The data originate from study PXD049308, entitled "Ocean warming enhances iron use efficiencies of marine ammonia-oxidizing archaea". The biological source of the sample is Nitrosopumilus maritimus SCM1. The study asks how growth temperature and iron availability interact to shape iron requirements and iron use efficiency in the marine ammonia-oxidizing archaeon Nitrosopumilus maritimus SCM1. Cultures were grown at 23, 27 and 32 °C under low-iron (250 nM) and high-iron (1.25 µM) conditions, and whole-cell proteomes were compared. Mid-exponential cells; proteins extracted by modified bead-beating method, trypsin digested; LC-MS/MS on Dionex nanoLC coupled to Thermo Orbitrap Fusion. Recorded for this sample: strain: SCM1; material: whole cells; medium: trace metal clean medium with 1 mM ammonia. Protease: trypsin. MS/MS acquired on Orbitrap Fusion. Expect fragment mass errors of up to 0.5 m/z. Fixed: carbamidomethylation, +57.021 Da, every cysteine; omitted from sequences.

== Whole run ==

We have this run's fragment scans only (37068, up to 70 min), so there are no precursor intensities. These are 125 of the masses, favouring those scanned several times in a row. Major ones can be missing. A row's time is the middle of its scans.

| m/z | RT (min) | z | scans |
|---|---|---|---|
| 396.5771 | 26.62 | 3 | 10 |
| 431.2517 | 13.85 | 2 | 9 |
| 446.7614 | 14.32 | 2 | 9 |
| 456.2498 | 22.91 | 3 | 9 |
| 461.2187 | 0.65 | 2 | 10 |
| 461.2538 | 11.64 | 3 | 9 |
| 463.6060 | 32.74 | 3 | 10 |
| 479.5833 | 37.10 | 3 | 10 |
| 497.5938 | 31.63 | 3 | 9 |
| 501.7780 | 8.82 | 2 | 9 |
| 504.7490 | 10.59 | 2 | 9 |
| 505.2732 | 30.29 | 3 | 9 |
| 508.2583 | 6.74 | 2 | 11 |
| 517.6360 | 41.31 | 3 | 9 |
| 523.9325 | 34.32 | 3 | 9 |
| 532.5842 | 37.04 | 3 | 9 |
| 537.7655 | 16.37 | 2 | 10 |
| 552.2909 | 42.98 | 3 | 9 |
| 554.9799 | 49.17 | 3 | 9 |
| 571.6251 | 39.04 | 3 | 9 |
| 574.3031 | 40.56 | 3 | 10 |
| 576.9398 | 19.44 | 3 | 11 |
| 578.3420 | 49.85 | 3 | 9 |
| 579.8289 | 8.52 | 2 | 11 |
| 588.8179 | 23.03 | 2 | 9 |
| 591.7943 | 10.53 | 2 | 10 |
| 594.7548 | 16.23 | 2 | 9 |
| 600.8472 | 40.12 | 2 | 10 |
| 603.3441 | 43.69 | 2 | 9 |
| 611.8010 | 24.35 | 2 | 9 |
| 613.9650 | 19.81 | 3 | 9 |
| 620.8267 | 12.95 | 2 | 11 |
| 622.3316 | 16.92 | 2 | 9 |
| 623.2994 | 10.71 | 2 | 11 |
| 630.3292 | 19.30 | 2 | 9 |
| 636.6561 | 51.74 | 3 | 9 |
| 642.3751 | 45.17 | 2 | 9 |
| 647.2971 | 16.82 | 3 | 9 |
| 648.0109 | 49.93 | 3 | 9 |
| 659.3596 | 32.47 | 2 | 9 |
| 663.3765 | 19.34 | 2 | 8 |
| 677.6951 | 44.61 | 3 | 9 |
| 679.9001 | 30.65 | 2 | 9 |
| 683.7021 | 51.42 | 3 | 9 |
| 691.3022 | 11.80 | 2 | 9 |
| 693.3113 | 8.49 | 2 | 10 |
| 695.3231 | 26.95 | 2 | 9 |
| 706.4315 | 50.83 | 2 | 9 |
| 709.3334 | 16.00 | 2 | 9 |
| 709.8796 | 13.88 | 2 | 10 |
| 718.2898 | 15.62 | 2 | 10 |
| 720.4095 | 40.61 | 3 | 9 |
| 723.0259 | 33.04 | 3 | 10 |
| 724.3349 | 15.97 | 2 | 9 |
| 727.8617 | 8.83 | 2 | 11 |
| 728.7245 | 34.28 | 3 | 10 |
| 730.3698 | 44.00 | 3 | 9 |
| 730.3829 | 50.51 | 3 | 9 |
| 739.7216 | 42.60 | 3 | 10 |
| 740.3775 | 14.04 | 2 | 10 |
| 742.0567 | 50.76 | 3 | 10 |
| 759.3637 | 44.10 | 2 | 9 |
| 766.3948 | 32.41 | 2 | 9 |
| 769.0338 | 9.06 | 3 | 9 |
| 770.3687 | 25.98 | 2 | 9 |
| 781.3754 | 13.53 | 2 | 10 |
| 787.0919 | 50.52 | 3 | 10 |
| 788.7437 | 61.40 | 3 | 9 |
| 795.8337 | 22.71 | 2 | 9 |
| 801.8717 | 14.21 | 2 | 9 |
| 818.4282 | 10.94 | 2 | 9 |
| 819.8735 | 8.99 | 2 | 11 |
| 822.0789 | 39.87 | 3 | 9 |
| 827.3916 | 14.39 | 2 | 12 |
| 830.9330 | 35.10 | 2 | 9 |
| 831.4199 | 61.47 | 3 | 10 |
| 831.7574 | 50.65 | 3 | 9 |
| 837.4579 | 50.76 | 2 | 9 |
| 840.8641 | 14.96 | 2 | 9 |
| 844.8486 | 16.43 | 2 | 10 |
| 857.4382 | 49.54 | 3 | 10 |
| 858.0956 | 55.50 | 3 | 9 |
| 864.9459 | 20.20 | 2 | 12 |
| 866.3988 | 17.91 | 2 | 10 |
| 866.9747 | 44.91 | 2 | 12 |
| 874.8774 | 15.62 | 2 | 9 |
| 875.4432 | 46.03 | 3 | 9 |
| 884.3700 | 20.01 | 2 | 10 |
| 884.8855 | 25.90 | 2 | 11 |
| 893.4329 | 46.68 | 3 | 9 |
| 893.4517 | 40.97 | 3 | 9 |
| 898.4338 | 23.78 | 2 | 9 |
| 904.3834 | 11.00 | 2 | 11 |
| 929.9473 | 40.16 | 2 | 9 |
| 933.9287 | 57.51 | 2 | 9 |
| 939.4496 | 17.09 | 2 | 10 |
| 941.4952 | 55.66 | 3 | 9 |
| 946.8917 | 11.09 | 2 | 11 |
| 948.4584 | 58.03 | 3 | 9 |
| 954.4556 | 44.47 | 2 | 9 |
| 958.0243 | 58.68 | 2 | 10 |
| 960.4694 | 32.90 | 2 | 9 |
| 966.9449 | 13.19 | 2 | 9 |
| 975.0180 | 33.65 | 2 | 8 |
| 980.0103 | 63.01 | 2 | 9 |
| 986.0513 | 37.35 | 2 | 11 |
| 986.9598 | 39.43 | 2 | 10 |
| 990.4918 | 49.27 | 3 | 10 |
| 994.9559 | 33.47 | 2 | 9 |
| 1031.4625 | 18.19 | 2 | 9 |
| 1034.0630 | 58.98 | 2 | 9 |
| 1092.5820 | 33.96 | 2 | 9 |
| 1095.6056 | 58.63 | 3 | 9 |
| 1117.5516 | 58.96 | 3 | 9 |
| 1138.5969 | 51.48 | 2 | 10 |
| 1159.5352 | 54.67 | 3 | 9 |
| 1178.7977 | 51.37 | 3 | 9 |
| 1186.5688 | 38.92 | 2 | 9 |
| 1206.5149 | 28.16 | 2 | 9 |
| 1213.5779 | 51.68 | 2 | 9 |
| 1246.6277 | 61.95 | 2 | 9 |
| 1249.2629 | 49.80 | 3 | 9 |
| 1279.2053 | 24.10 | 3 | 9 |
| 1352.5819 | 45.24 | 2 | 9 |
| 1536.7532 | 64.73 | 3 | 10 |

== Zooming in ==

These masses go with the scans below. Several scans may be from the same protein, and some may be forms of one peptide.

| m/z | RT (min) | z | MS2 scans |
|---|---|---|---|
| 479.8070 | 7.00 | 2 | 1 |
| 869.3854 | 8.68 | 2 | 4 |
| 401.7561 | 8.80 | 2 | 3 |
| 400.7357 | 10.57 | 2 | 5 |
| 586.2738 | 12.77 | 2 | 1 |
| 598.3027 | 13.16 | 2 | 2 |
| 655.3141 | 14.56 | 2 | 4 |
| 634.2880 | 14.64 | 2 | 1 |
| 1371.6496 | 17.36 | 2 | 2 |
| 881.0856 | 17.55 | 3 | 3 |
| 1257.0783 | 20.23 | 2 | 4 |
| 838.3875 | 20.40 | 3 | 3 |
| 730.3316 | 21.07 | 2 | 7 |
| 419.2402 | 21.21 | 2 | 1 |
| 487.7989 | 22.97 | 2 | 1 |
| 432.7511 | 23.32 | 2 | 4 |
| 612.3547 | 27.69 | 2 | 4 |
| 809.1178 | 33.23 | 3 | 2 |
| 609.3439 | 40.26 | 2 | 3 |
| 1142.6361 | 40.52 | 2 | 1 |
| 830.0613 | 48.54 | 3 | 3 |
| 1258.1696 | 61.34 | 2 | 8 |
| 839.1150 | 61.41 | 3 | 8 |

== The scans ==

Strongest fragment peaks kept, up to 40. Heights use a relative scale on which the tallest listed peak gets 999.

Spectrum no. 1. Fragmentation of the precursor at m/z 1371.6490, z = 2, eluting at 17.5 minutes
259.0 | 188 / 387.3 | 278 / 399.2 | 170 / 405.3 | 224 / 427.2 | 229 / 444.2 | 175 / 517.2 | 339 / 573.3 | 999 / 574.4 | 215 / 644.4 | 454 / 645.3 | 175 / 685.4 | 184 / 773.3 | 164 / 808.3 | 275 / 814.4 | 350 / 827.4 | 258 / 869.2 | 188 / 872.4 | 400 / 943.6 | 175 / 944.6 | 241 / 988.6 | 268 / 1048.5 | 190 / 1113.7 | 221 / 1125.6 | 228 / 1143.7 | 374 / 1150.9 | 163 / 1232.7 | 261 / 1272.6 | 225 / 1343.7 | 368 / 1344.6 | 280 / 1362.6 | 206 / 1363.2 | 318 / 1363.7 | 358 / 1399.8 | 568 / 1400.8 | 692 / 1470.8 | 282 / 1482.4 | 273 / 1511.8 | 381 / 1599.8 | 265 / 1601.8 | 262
Ion assignments: {"y3": 405.3, "y5": 573.3, "y6": 644.4, "y7": 773.3, "y8": 872.4, "y13": 1399.8, "y14": 1470.8, "y15": 1599.8, "y21++": 1113.7, "b5": 517.2, "b7": 685.4, "b8": 814.4, "b9": 943.6, "b11": 1143.7, "b12": 1272.6, "b13": 1343.7, "b15": 1511.8, "y3-H2O": 387.3, "b11-H2O": 1125.6, "prec-H2O++": 1362.6, "y5 M+1": 574.4, "y6 M+1": 645.3, "b13 M+1": 1344.6}
Candidate peptides:
  TKSEAPAEETVEAPAEETVEAPAEEK | 99%

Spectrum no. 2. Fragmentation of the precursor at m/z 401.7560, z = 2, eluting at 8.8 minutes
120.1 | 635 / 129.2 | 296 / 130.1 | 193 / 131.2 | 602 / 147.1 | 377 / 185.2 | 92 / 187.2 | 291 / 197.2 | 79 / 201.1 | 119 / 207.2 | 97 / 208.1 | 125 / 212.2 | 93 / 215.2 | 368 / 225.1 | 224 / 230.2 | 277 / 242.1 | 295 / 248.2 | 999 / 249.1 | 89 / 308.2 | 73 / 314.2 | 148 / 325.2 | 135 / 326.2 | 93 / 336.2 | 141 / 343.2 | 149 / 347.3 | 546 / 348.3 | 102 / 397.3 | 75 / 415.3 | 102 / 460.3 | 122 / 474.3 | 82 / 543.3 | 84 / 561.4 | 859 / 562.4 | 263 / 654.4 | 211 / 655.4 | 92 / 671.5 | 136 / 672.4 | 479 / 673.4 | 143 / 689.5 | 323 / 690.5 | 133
Ion assignments: {"y1": 147.1, "y2": 248.2, "y3": 347.3, "y4": 460.3, "y5": 561.4, "y6": 689.5, "b2": 242.1, "b3": 343.2, "y1-H2O": 129.2, "y2-H2O": 230.2, "y5-H2O": 543.3, "y6-H2O": 671.5, "y6-NH3": 672.4, "b2-NH3": 225.1, "b3-H2O": 325.2, "y5 M+1": 562.4, "y6-NH3 M+1": 673.4, "y6 M+1": 690.5}
Candidate peptides:
  LQTIVTK | 99%

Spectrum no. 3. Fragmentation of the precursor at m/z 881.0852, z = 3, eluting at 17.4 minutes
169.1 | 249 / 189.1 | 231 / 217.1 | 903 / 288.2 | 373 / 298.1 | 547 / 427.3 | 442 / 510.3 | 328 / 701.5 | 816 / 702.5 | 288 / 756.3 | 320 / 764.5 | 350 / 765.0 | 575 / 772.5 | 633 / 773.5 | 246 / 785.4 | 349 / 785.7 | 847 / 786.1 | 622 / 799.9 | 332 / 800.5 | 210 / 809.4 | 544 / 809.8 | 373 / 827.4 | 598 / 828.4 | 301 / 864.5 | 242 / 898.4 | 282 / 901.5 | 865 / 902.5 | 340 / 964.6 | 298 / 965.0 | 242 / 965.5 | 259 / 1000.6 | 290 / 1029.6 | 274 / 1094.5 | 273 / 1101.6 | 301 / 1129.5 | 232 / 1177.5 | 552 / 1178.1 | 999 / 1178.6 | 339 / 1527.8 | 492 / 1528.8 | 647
Ion assignments: {"y6": 701.5, "y7": 772.5, "y8": 901.5, "y9": 1000.6, "y10": 1101.6, "y14": 1527.8, "y14++": 764.5, "y14+++": 510.3, "y15++": 799.9, "y16++": 864.5, "y18++": 964.6, "y22++": 1177.5, "y22+++": 785.7, "y23+++": 809.4, "b2": 217.1, "b3": 288.2, "a2": 189.1, "y6 M+1": 702.5, "y7 M+1": 773.5, "y8 M+1": 902.5}
Candidate peptides:
  SEAPAEETVEAPAEETVEAPAEEKK | 90%

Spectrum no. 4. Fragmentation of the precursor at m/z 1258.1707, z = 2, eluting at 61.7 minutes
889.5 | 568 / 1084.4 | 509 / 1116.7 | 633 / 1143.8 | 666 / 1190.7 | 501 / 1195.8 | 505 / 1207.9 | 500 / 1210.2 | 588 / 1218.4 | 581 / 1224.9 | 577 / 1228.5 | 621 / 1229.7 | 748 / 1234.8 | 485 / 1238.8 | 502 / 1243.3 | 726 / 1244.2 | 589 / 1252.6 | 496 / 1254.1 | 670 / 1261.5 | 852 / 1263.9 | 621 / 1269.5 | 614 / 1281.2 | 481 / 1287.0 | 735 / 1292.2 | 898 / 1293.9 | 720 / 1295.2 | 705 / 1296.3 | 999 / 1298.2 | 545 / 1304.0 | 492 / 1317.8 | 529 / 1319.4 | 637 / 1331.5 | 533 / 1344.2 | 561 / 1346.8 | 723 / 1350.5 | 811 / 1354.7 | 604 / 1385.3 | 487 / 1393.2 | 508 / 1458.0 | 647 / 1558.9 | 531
Ion assignments: {"y8": 889.5, "y10": 1116.7, "y11": 1229.7, "y14": 1558.9}
Candidate peptides:
  IGLVSSDATLDDVLNLTANDLLSR | 60%

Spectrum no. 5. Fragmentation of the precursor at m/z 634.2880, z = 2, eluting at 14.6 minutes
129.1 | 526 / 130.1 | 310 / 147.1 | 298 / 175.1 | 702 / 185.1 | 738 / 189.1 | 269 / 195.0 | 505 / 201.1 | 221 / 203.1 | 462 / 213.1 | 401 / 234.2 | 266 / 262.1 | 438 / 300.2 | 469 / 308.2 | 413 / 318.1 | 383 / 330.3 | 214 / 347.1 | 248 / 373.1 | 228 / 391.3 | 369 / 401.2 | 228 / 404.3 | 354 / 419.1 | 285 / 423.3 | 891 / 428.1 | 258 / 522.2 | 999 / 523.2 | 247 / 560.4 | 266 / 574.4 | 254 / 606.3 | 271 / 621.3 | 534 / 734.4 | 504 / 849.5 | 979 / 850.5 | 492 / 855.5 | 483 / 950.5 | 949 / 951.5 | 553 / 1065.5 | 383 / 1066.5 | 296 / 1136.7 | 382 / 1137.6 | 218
Ion assignments: {"y1": 147.1, "y2": 234.2, "y3": 347.1, "y4": 404.3, "y6": 574.4, "y8": 849.5, "y9": 950.5, "y11": 1136.7, "b2": 189.1, "b3": 318.1, "b4": 419.1, "y1-H2O": 129.1, "y3-NH3": 330.3, "b3-H2O": 300.2, "b4-H2O": 401.2, "a4": 391.3, "y8 M+1": 850.5, "y9 M+1": 951.5, "y11 M+1": 1137.6}
Candidate peptides:
  MGETCDGLGLSK | 99%

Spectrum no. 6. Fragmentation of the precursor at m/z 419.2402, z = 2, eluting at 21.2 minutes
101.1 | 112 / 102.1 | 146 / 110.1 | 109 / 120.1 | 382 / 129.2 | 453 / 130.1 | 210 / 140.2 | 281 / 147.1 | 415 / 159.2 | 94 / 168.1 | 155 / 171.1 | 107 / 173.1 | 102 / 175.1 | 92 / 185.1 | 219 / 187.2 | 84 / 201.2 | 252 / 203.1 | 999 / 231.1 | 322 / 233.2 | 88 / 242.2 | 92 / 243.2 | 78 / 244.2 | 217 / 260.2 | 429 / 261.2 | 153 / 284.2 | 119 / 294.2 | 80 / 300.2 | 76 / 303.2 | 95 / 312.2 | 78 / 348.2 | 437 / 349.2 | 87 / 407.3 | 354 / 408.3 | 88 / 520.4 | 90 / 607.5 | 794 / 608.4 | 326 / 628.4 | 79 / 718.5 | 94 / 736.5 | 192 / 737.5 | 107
Ion assignments: {"y1": 147.1, "y2": 260.2, "y3": 407.3, "y4": 520.4, "y5": 607.5, "y6": 736.5, "b2": 231.1, "y1-H2O": 129.2, "y2-H2O": 242.2, "y6-H2O": 718.5, "b3-H2O": 300.2, "a2": 203.1, "imm. F": 120.1, "y3 M+1": 408.3, "y5 M+1": 608.4, "y6 M+1": 737.5}
Candidate peptides:
  TESLFLK | 99%

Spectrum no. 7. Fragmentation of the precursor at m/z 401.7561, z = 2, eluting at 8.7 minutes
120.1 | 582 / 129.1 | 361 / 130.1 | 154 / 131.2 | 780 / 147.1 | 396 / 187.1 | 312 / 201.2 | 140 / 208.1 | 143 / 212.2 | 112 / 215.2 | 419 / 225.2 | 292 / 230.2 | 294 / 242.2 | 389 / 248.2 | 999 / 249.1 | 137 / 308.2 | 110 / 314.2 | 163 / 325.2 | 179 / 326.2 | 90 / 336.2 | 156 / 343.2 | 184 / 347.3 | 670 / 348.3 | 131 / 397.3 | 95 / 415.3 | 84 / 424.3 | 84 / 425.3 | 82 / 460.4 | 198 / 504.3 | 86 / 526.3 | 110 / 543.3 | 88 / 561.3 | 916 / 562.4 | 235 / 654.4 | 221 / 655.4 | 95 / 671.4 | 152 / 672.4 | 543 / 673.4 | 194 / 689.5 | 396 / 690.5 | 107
The same precursor as scan 2 and at about the same time. Recurring here: scan 2's b2, b3, y1, y2, y3, y4, y5 and y6.
Ion assignments: {"y1": 147.1, "y2": 248.2, "y3": 347.3, "y4": 460.4, "y5": 561.3, "y6": 689.5, "b2": 242.2, "b3": 343.2, "y1-H2O": 129.1, "y2-H2O": 230.2, "y5-H2O": 543.3, "b2-NH3": 225.2, "b3-H2O": 325.2, "y5 M+1": 562.4, "y6 M+1": 690.5}
Candidate peptides:
  LQTIVTK | 99%

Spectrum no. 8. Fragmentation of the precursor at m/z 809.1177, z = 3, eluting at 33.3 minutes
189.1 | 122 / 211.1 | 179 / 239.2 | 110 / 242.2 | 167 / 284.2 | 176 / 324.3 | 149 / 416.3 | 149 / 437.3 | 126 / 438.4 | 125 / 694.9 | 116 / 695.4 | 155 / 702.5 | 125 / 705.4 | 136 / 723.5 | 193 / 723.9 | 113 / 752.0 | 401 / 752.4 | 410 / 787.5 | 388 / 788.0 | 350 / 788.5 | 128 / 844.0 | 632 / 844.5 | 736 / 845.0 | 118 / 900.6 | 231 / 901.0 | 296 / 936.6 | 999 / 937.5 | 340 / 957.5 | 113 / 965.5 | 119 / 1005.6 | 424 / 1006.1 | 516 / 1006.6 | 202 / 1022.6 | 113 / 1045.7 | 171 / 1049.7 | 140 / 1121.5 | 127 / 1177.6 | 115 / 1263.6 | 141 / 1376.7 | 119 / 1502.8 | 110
Ion assignments: {"y6": 702.5, "y8": 936.6, "y9": 1049.7, "y11": 1177.6, "y13++": 694.9, "y14++": 723.5, "y15": 1502.8, "y15++": 752.0, "y16++": 787.5, "y17++": 844.0, "y18++": 900.6, "y19++": 957.5, "y20++": 1005.6, "b2": 189.1, "b4": 416.3, "b15": 1376.7, "b3-H2O": 284.2, "y8 M+1": 937.5}
Candidate peptides:
  STLNPLIIAGGPNGALPHAQVTQR | 99%

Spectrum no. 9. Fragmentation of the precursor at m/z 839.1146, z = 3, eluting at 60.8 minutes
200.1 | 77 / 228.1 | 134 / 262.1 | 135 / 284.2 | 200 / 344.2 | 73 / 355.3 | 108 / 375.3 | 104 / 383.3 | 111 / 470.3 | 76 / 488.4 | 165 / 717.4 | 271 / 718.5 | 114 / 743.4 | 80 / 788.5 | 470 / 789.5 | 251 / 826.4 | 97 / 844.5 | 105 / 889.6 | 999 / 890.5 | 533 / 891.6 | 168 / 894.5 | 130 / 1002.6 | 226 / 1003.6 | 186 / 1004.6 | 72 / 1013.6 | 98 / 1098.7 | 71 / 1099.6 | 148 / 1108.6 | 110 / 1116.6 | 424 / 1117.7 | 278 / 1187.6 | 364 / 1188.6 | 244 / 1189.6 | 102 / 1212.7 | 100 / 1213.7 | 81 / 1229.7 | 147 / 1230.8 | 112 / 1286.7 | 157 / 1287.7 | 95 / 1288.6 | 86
Ion assignments: {"y2": 262.1, "y3": 375.3, "y4": 488.4, "y6": 717.4, "y7": 788.5, "y8": 889.6, "y9": 1002.6, "y10": 1116.6, "y11": 1229.7, "b3": 284.2, "b4": 383.3, "b8": 743.4, "b9": 844.5, "b12": 1187.6, "b13": 1286.7, "y10-H2O": 1098.7, "y10-NH3": 1099.6, "y11-NH3": 1212.7, "b9-H2O": 826.4, "a4": 355.3, "y6 M+1": 718.5, "y7 M+1": 789.5, "y8 M+1": 890.5, "y10 M+1": 1117.7, "b12 M+1": 1188.6, "y11-NH3 M+1": 1213.7, "y11 M+1": 1230.8, "b13 M+1": 1287.7}
Candidate peptides:
  IGLVSSDATLDDVLNLTANDLLSR | 99%

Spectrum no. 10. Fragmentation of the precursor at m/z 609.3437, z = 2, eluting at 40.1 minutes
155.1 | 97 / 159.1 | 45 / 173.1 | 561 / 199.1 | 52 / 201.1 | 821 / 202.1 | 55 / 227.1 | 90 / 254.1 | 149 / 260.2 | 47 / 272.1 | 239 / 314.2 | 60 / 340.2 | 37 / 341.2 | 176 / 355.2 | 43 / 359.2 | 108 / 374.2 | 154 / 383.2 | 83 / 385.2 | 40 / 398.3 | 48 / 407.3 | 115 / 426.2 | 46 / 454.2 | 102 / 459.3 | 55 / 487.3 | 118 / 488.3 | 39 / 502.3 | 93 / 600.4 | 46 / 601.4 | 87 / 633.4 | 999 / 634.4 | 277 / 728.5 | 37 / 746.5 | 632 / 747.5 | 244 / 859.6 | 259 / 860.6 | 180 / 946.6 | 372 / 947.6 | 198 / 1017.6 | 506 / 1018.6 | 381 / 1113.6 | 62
Ion assignments: {"y2": 260.2, "y3": 407.3, "y5": 633.4, "y6": 746.5, "y7": 859.6, "y8": 946.6, "y9": 1017.6, "b2": 201.1, "b3": 272.1, "b4": 359.2, "y6-H2O": 728.5, "b3-H2O": 254.1, "b4-H2O": 341.2, "b5-H2O": 454.2, "a2": 173.1, "prec-H2O++": 600.4, "y5 M+1": 634.4, "y6 M+1": 747.5, "y7 M+1": 860.6, "y8 M+1": 947.6, "y9 M+1": 1018.6}
Candidate peptides:
  AEASILPEFLK | 99%

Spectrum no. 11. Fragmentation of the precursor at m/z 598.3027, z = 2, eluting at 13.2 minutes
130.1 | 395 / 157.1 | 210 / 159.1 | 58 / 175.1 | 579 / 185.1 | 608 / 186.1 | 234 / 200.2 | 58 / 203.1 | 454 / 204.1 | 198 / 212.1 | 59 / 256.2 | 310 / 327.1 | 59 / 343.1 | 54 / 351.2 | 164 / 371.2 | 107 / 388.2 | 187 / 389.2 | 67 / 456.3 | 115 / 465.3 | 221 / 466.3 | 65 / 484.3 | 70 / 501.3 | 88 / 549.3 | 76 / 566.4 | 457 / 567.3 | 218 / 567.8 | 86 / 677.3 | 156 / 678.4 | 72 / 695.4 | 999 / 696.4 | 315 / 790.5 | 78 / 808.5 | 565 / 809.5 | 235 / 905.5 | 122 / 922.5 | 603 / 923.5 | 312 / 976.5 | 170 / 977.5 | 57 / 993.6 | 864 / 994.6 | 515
Ion assignments: {"y2": 204.1, "y3": 351.2, "y4": 465.3, "y5": 566.4, "y6": 695.4, "y7": 808.5, "y8": 922.5, "y9": 993.6, "b2": 203.1, "b4": 388.2, "b5": 501.3, "y1-NH3": 130.1, "y5-NH3": 549.3, "y6-H2O": 677.3, "y7-H2O": 790.5, "y8-NH3": 905.5, "y9-NH3": 976.5, "b2-H2O": 185.1, "b3-H2O": 256.2, "b4-NH3": 371.2, "b5-NH3": 484.3, "a2": 175.1, "b4 M+1": 389.2, "y4 M+1": 466.3, "y5 M+1": 567.3, "y6 M+1": 696.4, "y7 M+1": 809.5, "y8 M+1": 923.5, "y9-NH3 M+1": 977.5, "y9 M+1": 994.6}
Candidate peptides:
  TTANIETNFGK | 99%

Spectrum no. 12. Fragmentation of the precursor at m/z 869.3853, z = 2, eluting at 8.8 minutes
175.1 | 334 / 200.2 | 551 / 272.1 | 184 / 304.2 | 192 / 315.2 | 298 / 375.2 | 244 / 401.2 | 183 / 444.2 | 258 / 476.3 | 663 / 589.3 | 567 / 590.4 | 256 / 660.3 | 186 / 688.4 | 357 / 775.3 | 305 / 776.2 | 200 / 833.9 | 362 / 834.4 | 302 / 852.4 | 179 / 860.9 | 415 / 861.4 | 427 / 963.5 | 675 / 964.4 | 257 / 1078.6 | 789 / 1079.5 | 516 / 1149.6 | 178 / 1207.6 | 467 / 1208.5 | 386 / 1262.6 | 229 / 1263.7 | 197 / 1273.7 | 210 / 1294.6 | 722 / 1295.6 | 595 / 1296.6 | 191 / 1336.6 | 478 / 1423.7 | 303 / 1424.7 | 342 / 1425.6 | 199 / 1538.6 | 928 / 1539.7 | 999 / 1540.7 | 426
Ion assignments: {"y1": 175.1, "y2": 304.2, "y3": 375.2, "y4": 476.3, "y5": 589.3, "y6": 688.4, "y8": 963.5, "y9": 1078.6, "y10": 1207.6, "y11": 1294.6, "y12": 1423.7, "y13": 1538.6, "y14++": 833.9, "b2": 200.2, "b3": 315.2, "b4": 444.2, "b6": 660.3, "b7": 775.3, "b10": 1149.6, "b11": 1262.6, "y5 M+1": 590.4, "y8 M+1": 964.4, "y9 M+1": 1079.5, "y10 M+1": 1208.5, "b11 M+1": 1263.7, "y11 M+1": 1295.6, "y13 M+1": 1539.7}
Candidate peptides:
  AKDESEDCDVITAER | 99%

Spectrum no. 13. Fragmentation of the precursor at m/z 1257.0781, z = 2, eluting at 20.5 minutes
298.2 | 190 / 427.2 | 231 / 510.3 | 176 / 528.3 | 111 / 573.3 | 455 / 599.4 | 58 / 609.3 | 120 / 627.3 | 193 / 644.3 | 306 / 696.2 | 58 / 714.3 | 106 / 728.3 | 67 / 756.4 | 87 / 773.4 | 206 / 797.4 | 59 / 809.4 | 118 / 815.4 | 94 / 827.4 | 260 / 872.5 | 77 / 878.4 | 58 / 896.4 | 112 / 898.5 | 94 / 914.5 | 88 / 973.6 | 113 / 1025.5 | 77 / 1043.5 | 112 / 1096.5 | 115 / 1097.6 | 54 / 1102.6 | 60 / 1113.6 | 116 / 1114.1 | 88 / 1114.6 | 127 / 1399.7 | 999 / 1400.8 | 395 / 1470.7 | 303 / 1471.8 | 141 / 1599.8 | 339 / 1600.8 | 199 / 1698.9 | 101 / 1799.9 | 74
Against scan 3, the neutral mass is about 128.09 Da lighter. Shifted by that mass: that scan's y6 to 573.3 (y5 here), y7 to 644.3 (y6 here), y8 to 773.4 (y7 here), y9 to 872.5 (y8 here), y10 to 973.6 (y9 here).
Ion assignments: {"y5": 573.3, "y6": 644.3, "y7": 773.4, "y8": 872.5, "y9": 973.6, "y10": 1102.6, "y13": 1399.7, "y14": 1470.7, "y15": 1599.8, "y16": 1698.9, "y17": 1799.9, "y21++": 1113.6, "b7": 714.3, "b8": 815.4, "b9": 914.5, "b10": 1043.5, "b11": 1114.6, "y6-NH3": 627.3, "y7-NH3": 756.4, "b7-H2O": 696.2, "b8-H2O": 797.4, "b9-H2O": 896.4, "b10-H2O": 1025.5, "b11-H2O": 1096.5, "b11-H2O M+1": 1097.6, "y13 M+1": 1400.8, "y14 M+1": 1471.8, "y15 M+1": 1600.8}
Candidate peptides:
  SEAPAEETVEAPAEETVEAPAEEK | 99%

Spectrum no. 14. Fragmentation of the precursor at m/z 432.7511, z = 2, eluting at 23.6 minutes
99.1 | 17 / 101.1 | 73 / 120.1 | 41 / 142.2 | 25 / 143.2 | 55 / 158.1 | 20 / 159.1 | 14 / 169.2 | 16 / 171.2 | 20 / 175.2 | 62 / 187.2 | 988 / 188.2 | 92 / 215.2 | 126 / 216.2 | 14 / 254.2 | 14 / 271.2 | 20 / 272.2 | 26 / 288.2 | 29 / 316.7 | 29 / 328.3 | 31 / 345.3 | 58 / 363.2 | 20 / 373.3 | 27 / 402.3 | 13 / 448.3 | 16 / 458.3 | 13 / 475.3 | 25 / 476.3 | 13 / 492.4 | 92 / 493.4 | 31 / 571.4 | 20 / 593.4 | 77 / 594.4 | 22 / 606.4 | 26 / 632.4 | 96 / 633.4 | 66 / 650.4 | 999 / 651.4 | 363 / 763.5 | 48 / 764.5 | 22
Ion assignments: {"y1": 175.2, "y2": 288.2, "y3": 345.3, "y4": 492.4, "y5": 593.4, "y6": 650.4, "y7": 763.5, "b2": 215.2, "b3": 272.2, "b4": 373.3, "y1-NH3": 158.1, "y3-NH3": 328.3, "y4-NH3": 475.3, "y6-H2O": 632.4, "b3-H2O": 254.2, "a2": 187.2, "imm. F": 120.1, "y4 M+1": 493.4, "y5 M+1": 594.4, "y6 M+1": 651.4, "y7 M+1": 764.5}
Candidate peptides:
  TLGTFGLR | 99%

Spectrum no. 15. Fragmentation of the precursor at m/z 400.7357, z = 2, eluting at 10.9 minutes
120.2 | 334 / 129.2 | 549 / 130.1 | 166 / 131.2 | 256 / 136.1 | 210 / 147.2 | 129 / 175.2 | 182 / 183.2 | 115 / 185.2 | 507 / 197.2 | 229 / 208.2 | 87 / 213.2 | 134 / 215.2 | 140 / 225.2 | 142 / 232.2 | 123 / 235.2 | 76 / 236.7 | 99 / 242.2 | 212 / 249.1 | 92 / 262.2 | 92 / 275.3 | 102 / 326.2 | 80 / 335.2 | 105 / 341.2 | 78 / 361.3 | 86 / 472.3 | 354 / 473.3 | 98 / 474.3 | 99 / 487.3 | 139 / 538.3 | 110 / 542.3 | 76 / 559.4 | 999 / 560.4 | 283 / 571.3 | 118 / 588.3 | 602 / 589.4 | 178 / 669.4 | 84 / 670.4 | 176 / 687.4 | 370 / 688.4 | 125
Ion assignments: {"y1": 175.2, "y2": 232.2, "y3": 361.3, "y4": 474.3, "y5": 588.3, "y6": 687.4, "b2": 213.2, "y5-NH3": 571.3, "y6-H2O": 669.4, "y6-NH3": 670.4, "a2": 185.2, "y5 M+1": 589.4, "y6 M+1": 688.4}
Candidate peptides:
  LVNLEGR | 99%

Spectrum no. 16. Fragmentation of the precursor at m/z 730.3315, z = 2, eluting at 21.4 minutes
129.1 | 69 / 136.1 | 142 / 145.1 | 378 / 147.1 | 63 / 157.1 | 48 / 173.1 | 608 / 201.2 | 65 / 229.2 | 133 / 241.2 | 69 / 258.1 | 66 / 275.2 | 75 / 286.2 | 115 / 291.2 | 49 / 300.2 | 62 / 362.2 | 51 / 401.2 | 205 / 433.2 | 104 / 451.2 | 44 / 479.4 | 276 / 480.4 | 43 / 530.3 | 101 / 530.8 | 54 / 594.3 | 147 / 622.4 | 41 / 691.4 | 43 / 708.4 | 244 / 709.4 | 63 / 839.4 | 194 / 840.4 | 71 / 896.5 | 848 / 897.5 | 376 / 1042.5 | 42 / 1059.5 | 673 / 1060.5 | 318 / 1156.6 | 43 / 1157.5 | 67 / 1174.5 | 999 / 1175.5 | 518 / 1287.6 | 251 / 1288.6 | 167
Ion assignments: {"y1": 147.1, "y2": 275.2, "y4": 479.4, "y5": 594.3, "y6": 708.4, "y7": 839.4, "y8": 896.5, "y9": 1059.5, "y9++": 530.3, "y10": 1174.5, "y11": 1287.6, "b2": 173.1, "b3": 286.2, "b4": 401.2, "y1-H2O": 129.1, "y6-NH3": 691.4, "y9-NH3": 1042.5, "y10-H2O": 1156.6, "a2": 145.1, "imm. Y": 136.1, "y4 M+1": 480.4, "y6 M+1": 709.4, "y7 M+1": 840.4, "y8 M+1": 897.5, "y9 M+1": 1060.5, "y10 M+1": 1175.5, "y11 M+1": 1288.6}
Candidate peptides:
  TAIDYGMNDGFQK | 99%

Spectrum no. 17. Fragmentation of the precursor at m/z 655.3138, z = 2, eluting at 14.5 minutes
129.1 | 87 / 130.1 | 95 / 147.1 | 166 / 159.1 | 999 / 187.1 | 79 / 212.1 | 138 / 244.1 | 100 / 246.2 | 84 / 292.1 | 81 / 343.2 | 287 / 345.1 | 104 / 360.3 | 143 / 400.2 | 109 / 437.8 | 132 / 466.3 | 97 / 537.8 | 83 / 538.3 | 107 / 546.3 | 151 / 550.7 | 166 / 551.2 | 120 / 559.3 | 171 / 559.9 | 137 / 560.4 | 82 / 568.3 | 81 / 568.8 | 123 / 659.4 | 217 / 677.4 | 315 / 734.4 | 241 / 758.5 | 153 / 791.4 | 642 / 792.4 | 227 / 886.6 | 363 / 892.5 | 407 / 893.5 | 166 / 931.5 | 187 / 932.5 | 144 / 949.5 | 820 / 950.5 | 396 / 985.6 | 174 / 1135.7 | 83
Ion assignments: {"y2": 246.2, "y3": 360.3, "y6": 677.4, "y7": 734.4, "y8": 791.4, "y9": 892.5, "y10": 949.5, "y11": 1135.7, "y11++": 568.8, "y1-H2O": 129.1, "y1-NH3": 130.1, "y9-H2O++": 437.8, "y10-H2O": 931.5, "y10-H2O++": 466.3, "b3-H2O": 343.2, "b4-H2O": 400.2, "a2 or y1": 147.1, "y11-H2O++ or b6-NH3": 559.3, "imm. W": 159.1, "y8 M+1": 792.4, "y9 M+1": 893.5}
Candidate peptides:
  SSWGTGGPGYNVK | 99%

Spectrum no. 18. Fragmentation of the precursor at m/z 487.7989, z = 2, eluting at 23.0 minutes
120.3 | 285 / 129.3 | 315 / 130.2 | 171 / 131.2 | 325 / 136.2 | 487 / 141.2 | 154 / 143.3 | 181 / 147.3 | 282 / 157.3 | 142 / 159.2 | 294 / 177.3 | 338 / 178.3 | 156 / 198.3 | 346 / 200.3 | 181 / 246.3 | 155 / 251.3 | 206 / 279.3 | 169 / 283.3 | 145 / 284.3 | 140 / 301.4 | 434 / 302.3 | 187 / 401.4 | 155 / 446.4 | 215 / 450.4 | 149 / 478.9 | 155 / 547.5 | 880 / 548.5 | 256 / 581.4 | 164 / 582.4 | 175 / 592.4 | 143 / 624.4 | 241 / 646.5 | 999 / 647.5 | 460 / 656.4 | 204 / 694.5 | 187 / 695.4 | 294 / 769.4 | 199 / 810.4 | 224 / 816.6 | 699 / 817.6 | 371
Ion assignments: {"y1": 147.3, "y2": 246.3, "y4": 446.4, "y5": 547.5, "y6": 646.5, "y8": 816.6, "b2": 159.2, "y1-H2O": 129.3, "b2-H2O": 141.2, "a2": 131.2, "prec-H2O++": 478.9, "y5 M+1": 548.5, "y6 M+1": 647.5, "y8 M+1": 817.6}
Candidate peptides:
  GTGLVTSLVK | 99%

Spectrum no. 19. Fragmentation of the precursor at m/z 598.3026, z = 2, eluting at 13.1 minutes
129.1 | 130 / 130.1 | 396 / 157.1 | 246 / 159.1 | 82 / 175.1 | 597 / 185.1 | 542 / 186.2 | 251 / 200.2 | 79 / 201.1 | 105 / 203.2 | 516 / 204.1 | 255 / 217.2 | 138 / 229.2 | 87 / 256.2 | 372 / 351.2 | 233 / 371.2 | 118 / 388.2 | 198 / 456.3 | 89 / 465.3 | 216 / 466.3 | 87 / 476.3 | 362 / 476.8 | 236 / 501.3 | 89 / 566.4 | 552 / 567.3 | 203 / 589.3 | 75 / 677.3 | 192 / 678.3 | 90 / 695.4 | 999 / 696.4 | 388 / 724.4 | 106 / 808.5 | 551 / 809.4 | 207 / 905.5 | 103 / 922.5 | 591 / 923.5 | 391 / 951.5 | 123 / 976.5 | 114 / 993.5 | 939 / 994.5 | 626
The same precursor as scan 11 and at about the same time. Recurring here: scan 11's y2, y3, y4, y5, y6, y7, y8 and y9.
Ion assignments: {"y2": 204.1, "y3": 351.2, "y4": 465.3, "y5": 566.4, "y6": 695.4, "y7": 808.5, "y8": 922.5, "y9": 993.5, "b2": 203.2, "b4": 388.2, "b5": 501.3, "y1-H2O": 129.1, "y1-NH3": 130.1, "y6-H2O": 677.3, "y8-NH3": 905.5, "y9-NH3": 976.5, "b2-H2O": 185.1, "b3-H2O": 256.2, "b4-NH3": 371.2, "a2": 175.1, "prec-H2O++": 589.3, "y4 M+1": 466.3, "y5 M+1": 567.3, "y6 M+1": 696.4, "y7 M+1": 809.4, "y8 M+1": 923.5, "y9 M+1": 994.5}
Candidate peptides:
  TTANIETNFGK | 99%

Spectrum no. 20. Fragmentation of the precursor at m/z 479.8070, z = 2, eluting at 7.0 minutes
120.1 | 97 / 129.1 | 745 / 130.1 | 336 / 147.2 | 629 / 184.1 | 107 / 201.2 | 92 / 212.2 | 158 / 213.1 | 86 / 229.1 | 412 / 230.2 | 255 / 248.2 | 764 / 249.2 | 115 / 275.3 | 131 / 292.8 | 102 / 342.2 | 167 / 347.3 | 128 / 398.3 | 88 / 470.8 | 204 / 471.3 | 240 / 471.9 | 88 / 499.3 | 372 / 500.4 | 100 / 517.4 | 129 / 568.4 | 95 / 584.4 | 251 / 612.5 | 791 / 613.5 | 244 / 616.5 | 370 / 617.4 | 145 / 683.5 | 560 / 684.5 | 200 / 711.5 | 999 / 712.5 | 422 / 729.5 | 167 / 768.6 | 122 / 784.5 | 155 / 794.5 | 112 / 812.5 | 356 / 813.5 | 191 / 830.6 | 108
Against scan 7, this peptide measures about 156.10 Da heavier. Recurring here: that scan's y1, y2 and y3. Shifted by that mass: that scan's b2 to 398.3 (b3 here), b3 to 499.3 (b4 here).
Ion assignments: {"y1": 147.2, "y2": 248.2, "y3": 347.3, "b3": 398.3, "b4": 499.3, "b5": 612.5, "b6": 711.5, "b7": 812.5, "b7-H2O": 794.5, "a5": 584.4, "a1 or y1-H2O": 129.1, "y7-H2O or a7": 784.5, "prec-H2O++": 470.8, "b4 M+1": 500.4, "b5 M+1": 613.5, "b6 M+1": 712.5, "b7 M+1": 813.5}
Candidate peptides:
  RLQTIVTK | 99%

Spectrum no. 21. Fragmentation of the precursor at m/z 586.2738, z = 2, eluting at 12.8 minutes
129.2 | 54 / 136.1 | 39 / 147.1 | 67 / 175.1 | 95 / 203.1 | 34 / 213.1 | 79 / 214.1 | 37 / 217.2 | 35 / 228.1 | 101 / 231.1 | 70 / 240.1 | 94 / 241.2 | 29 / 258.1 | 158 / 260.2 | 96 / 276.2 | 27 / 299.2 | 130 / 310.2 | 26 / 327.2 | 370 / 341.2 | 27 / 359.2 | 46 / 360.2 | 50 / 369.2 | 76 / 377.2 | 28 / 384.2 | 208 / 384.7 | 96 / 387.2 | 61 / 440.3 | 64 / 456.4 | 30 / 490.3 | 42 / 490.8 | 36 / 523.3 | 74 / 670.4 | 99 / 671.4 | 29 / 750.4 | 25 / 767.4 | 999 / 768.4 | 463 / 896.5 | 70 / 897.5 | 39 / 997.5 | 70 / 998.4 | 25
Ion assignments: {"y3": 360.2, "y4": 523.3, "y5": 670.4, "y6": 767.4, "y6++": 384.2, "y7": 896.5, "b3": 276.2, "y2-H2O": 228.1, "y6-NH3": 750.4, "b3-H2O": 258.1, "b4-H2O": 387.2, "a2": 147.1, "a4": 377.2, "b2 or y1": 175.1, "imm. Y": 136.1, "y5 M+1": 671.4, "y6 M+1": 768.4, "y7 M+1": 897.5}
Candidate peptides:
  SSTEPFYNAR | 99%

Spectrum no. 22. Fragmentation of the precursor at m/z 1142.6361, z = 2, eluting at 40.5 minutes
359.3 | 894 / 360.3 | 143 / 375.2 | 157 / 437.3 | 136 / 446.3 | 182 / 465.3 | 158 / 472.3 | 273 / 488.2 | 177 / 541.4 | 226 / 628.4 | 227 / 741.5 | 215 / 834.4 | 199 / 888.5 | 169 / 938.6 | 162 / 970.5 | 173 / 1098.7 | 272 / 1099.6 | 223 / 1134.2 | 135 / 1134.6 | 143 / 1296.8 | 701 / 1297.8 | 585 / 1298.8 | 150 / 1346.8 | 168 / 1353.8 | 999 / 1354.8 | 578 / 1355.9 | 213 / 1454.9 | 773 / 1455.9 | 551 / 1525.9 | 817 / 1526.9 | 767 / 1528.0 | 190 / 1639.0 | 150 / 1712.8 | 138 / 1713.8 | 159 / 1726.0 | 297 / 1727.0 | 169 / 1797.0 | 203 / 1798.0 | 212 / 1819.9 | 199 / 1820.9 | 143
Ion assignments: {"y3": 359.3, "y4": 472.3, "y8": 888.5, "y10": 1098.7, "y12": 1296.8, "y13": 1353.8, "y14": 1454.9, "y15": 1525.9, "y16": 1639.0, "y17": 1726.0, "y18": 1797.0, "b5": 488.2, "b6-H2O": 541.4, "b7-H2O": 628.4, "b8-H2O": 741.5, "b11-H2O": 970.5, "y3 M+1": 360.3, "y10 M+1": 1099.6, "y12 M+1": 1297.8, "y13 M+1": 1354.8, "y14 M+1": 1455.9, "y15 M+1": 1526.9, "y17 M+1": 1727.0, "y18 M+1": 1798.0}
Candidate peptides:
  IGSMVASIATGPTPITTTIIPSR | 99%

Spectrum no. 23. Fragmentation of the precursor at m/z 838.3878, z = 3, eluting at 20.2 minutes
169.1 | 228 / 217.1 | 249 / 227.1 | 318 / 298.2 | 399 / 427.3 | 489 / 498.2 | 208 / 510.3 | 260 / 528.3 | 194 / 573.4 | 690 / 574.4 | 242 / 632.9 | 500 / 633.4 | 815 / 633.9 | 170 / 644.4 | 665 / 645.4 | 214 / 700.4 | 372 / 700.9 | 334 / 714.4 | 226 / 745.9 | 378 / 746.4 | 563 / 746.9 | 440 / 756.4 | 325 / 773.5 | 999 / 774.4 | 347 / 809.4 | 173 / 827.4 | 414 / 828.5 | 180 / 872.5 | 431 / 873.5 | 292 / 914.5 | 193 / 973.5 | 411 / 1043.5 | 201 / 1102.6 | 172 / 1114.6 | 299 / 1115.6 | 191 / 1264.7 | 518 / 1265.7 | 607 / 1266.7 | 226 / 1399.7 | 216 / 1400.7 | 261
Same neutral mass as scan 13, in a different charge state and at about the same time. Recurring here: scan 13's b11, y5, y6, y7, y8, y9, y10 and y13.
Ion assignments: {"y5": 573.4, "y6": 644.4, "y7": 773.5, "y8": 872.5, "y9": 973.5, "y10": 1102.6, "y13": 1399.7, "y13++": 700.4, "b2": 217.1, "b7": 714.4, "b9": 914.5, "b10": 1043.5, "b11": 1114.6, "y7-NH3": 756.4, "b13-H2O": 1264.7, "b13-H2O++": 632.9, "y5 M+1": 574.4, "y6 M+1": 645.4, "y7 M+1": 774.4, "y8 M+1": 873.5, "b11 M+1": 1115.6}
Candidate peptides:
  SEAPAEETVEAPAEETVEAPAEEK | 90%

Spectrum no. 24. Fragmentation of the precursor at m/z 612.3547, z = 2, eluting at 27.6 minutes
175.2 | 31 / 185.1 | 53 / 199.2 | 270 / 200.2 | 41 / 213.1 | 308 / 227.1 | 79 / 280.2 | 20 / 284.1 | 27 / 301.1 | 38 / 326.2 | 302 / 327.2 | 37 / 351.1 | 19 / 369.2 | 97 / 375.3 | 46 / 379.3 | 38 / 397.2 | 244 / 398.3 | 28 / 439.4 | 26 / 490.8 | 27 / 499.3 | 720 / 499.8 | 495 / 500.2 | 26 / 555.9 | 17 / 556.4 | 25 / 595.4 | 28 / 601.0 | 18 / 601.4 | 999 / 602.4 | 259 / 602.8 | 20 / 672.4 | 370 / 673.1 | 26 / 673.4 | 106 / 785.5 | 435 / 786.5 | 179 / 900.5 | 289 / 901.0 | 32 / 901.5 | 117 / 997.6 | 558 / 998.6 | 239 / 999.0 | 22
Ion assignments: {"y1": 175.2, "y3": 375.3, "y5": 601.4, "y5++": 301.1, "y6": 672.4, "y7": 785.5, "y8": 900.5, "y9": 997.6, "y9++": 499.3, "b2": 227.1, "b4": 439.4, "a2": 199.2, "a6": 595.4, "y5 M+1": 602.4, "y7 M+1": 786.5, "y9 M+1": 998.6}
Candidate peptides:
  LLPDLAPETVR | 99%

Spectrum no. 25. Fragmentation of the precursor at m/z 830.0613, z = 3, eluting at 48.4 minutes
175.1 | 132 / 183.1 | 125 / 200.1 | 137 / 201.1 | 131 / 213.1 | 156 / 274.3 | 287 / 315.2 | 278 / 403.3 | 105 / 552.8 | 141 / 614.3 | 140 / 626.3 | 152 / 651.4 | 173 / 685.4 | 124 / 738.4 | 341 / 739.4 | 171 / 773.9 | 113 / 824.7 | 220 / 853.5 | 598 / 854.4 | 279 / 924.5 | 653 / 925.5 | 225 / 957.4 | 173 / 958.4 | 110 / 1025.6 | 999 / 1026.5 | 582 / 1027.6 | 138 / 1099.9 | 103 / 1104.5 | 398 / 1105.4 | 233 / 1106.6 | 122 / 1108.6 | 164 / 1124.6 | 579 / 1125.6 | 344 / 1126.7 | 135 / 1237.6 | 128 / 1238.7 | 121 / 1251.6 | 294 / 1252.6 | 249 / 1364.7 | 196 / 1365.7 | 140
Ion assignments: {"y1": 175.1, "y3": 403.3, "y5": 651.4, "y6": 738.4, "y7": 853.5, "y8": 924.5, "y9": 1025.6, "y10": 1124.6, "y11": 1237.6, "b2": 200.1, "b3": 315.2, "b6": 614.3, "b7": 685.4, "b10": 957.4, "b11": 1104.5, "b11++": 552.8, "b12": 1251.6, "b12++": 626.3, "b13": 1364.7, "b21++": 1099.9, "b2-NH3": 183.1, "b15-H2O++": 773.9, "y6 M+1": 739.4, "y7 M+1": 854.4, "y8 M+1": 925.5, "b10 M+1": 958.4, "y9 M+1": 1026.5, "b11 M+1": 1105.4, "y10 M+1": 1125.6, "y11 M+1": 1238.7, "b12 M+1": 1252.6, "b13 M+1": 1365.7}
Candidate peptides:
  AQDPDSAGSQFFIVTADSTFLDR | 99%

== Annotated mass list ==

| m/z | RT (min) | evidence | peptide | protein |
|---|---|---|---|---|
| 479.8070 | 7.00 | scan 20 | RLQTIVTK | rps4 |
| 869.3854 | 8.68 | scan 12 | AKDESEDCDVITAER | Peptidase M24 (A9A2U3) |
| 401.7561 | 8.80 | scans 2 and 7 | LQTIVTK | rps4 |
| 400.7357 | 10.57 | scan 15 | LVNLEGR | Proteasome assembly chaperone 3 (A9A616) |
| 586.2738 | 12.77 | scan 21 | SSTEPFYNAR | Peptidase M24 (A9A2U3) |
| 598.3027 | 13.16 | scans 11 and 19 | TTANIETNFGK | peptidylprolyl isomerase (A9A2V9) |
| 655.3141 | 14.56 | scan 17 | SSWGTGGPGYNVK | peptidylprolyl isomerase (A9A2V9) |
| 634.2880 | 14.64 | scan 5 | MGETCDGLGLSK | Transcription initiation factor IIB (A9A200) |
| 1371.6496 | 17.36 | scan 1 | TKSEAPAEETVEAPAEETVEAPAEEK | rps4 |
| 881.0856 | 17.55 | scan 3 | SEAPAEETVEAPAEETVEAPAEEKK | rps4 |
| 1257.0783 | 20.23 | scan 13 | SEAPAEETVEAPAEETVEAPAEEK | rps4 |
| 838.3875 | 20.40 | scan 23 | SEAPAEETVEAPAEETVEAPAEEK | rps4 |
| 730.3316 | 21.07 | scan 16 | TAIDYGMNDGFQK | Proton-translocating NADH-quinone oxidoreductase, chain L (A9A3Z7) |
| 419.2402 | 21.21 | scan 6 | TESLFLK | Proteasome assembly chaperone 3 (A9A616) |
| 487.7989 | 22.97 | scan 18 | GTGLVTSLVK | Peptidase M24 (A9A2U3) |
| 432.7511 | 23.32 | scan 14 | TLGTFGLR | rps4 |
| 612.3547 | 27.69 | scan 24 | LLPDLAPETVR | peptidylprolyl isomerase (A9A2V9) |
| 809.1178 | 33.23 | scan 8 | STLNPLIIAGGPNGALPHAQVTQR | Peptidase M24 (A9A2U3) |
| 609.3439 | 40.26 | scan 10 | AEASILPEFLK | Proton-translocating NADH-quinone oxidoreductase, chain L (A9A3Z7) |
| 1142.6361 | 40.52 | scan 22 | IGSMVASIATGPTPITTTIIPSR | Proteasome assembly chaperone 3 (A9A616) |
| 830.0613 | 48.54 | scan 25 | AQDPDSAGSQFFIVTADSTFLDR | peptidylprolyl isomerase (A9A2V9) |
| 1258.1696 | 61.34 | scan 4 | IGLVSSDATLDDVLNLTANDLLSR (uncertain) | rps4, if the peptide is right |
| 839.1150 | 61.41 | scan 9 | IGLVSSDATLDDVLNLTANDLLSR | rps4 |

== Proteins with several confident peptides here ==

- Scans 1, 2, 3, 7, 9, 13, 14, 20 and 23: 7 peptides of Small ribosomal subunit protein uS4 (rps4, A9A436). These scans cover residues 29-36, 80-111 and 167-193 of its 201 residues. Scan 4 may belong here too.
- Scans 6, 15 and 22: 3 peptides of Proteasome assembly chaperone 3 (Nmar_1598, A9A616). These scans cover residues 11-17 and 41-70 of its 113 residues.
- Scans 8, 12, 18 and 21: 4 peptides of Peptidase M24 (Nmar_1724, A9A2U3). These scans cover residues 60-84, 113-122 and 180-203 of its 354 residues.
- Scans 10 and 16: 2 peptides of Proton-translocating NADH-quinone oxidoreductase, chain L (Nmar_0285, A9A3Z7). These scans cover residues 552-562 and 643-655 of its 692 residues.
- Scans 11, 17, 19, 24 and 25: 4 peptides of peptidylprolyl isomerase (Nmar_1740, A9A2V9). These scans cover residues 2-12, 17-27, 65-77 and 95-117 of its 158 residues.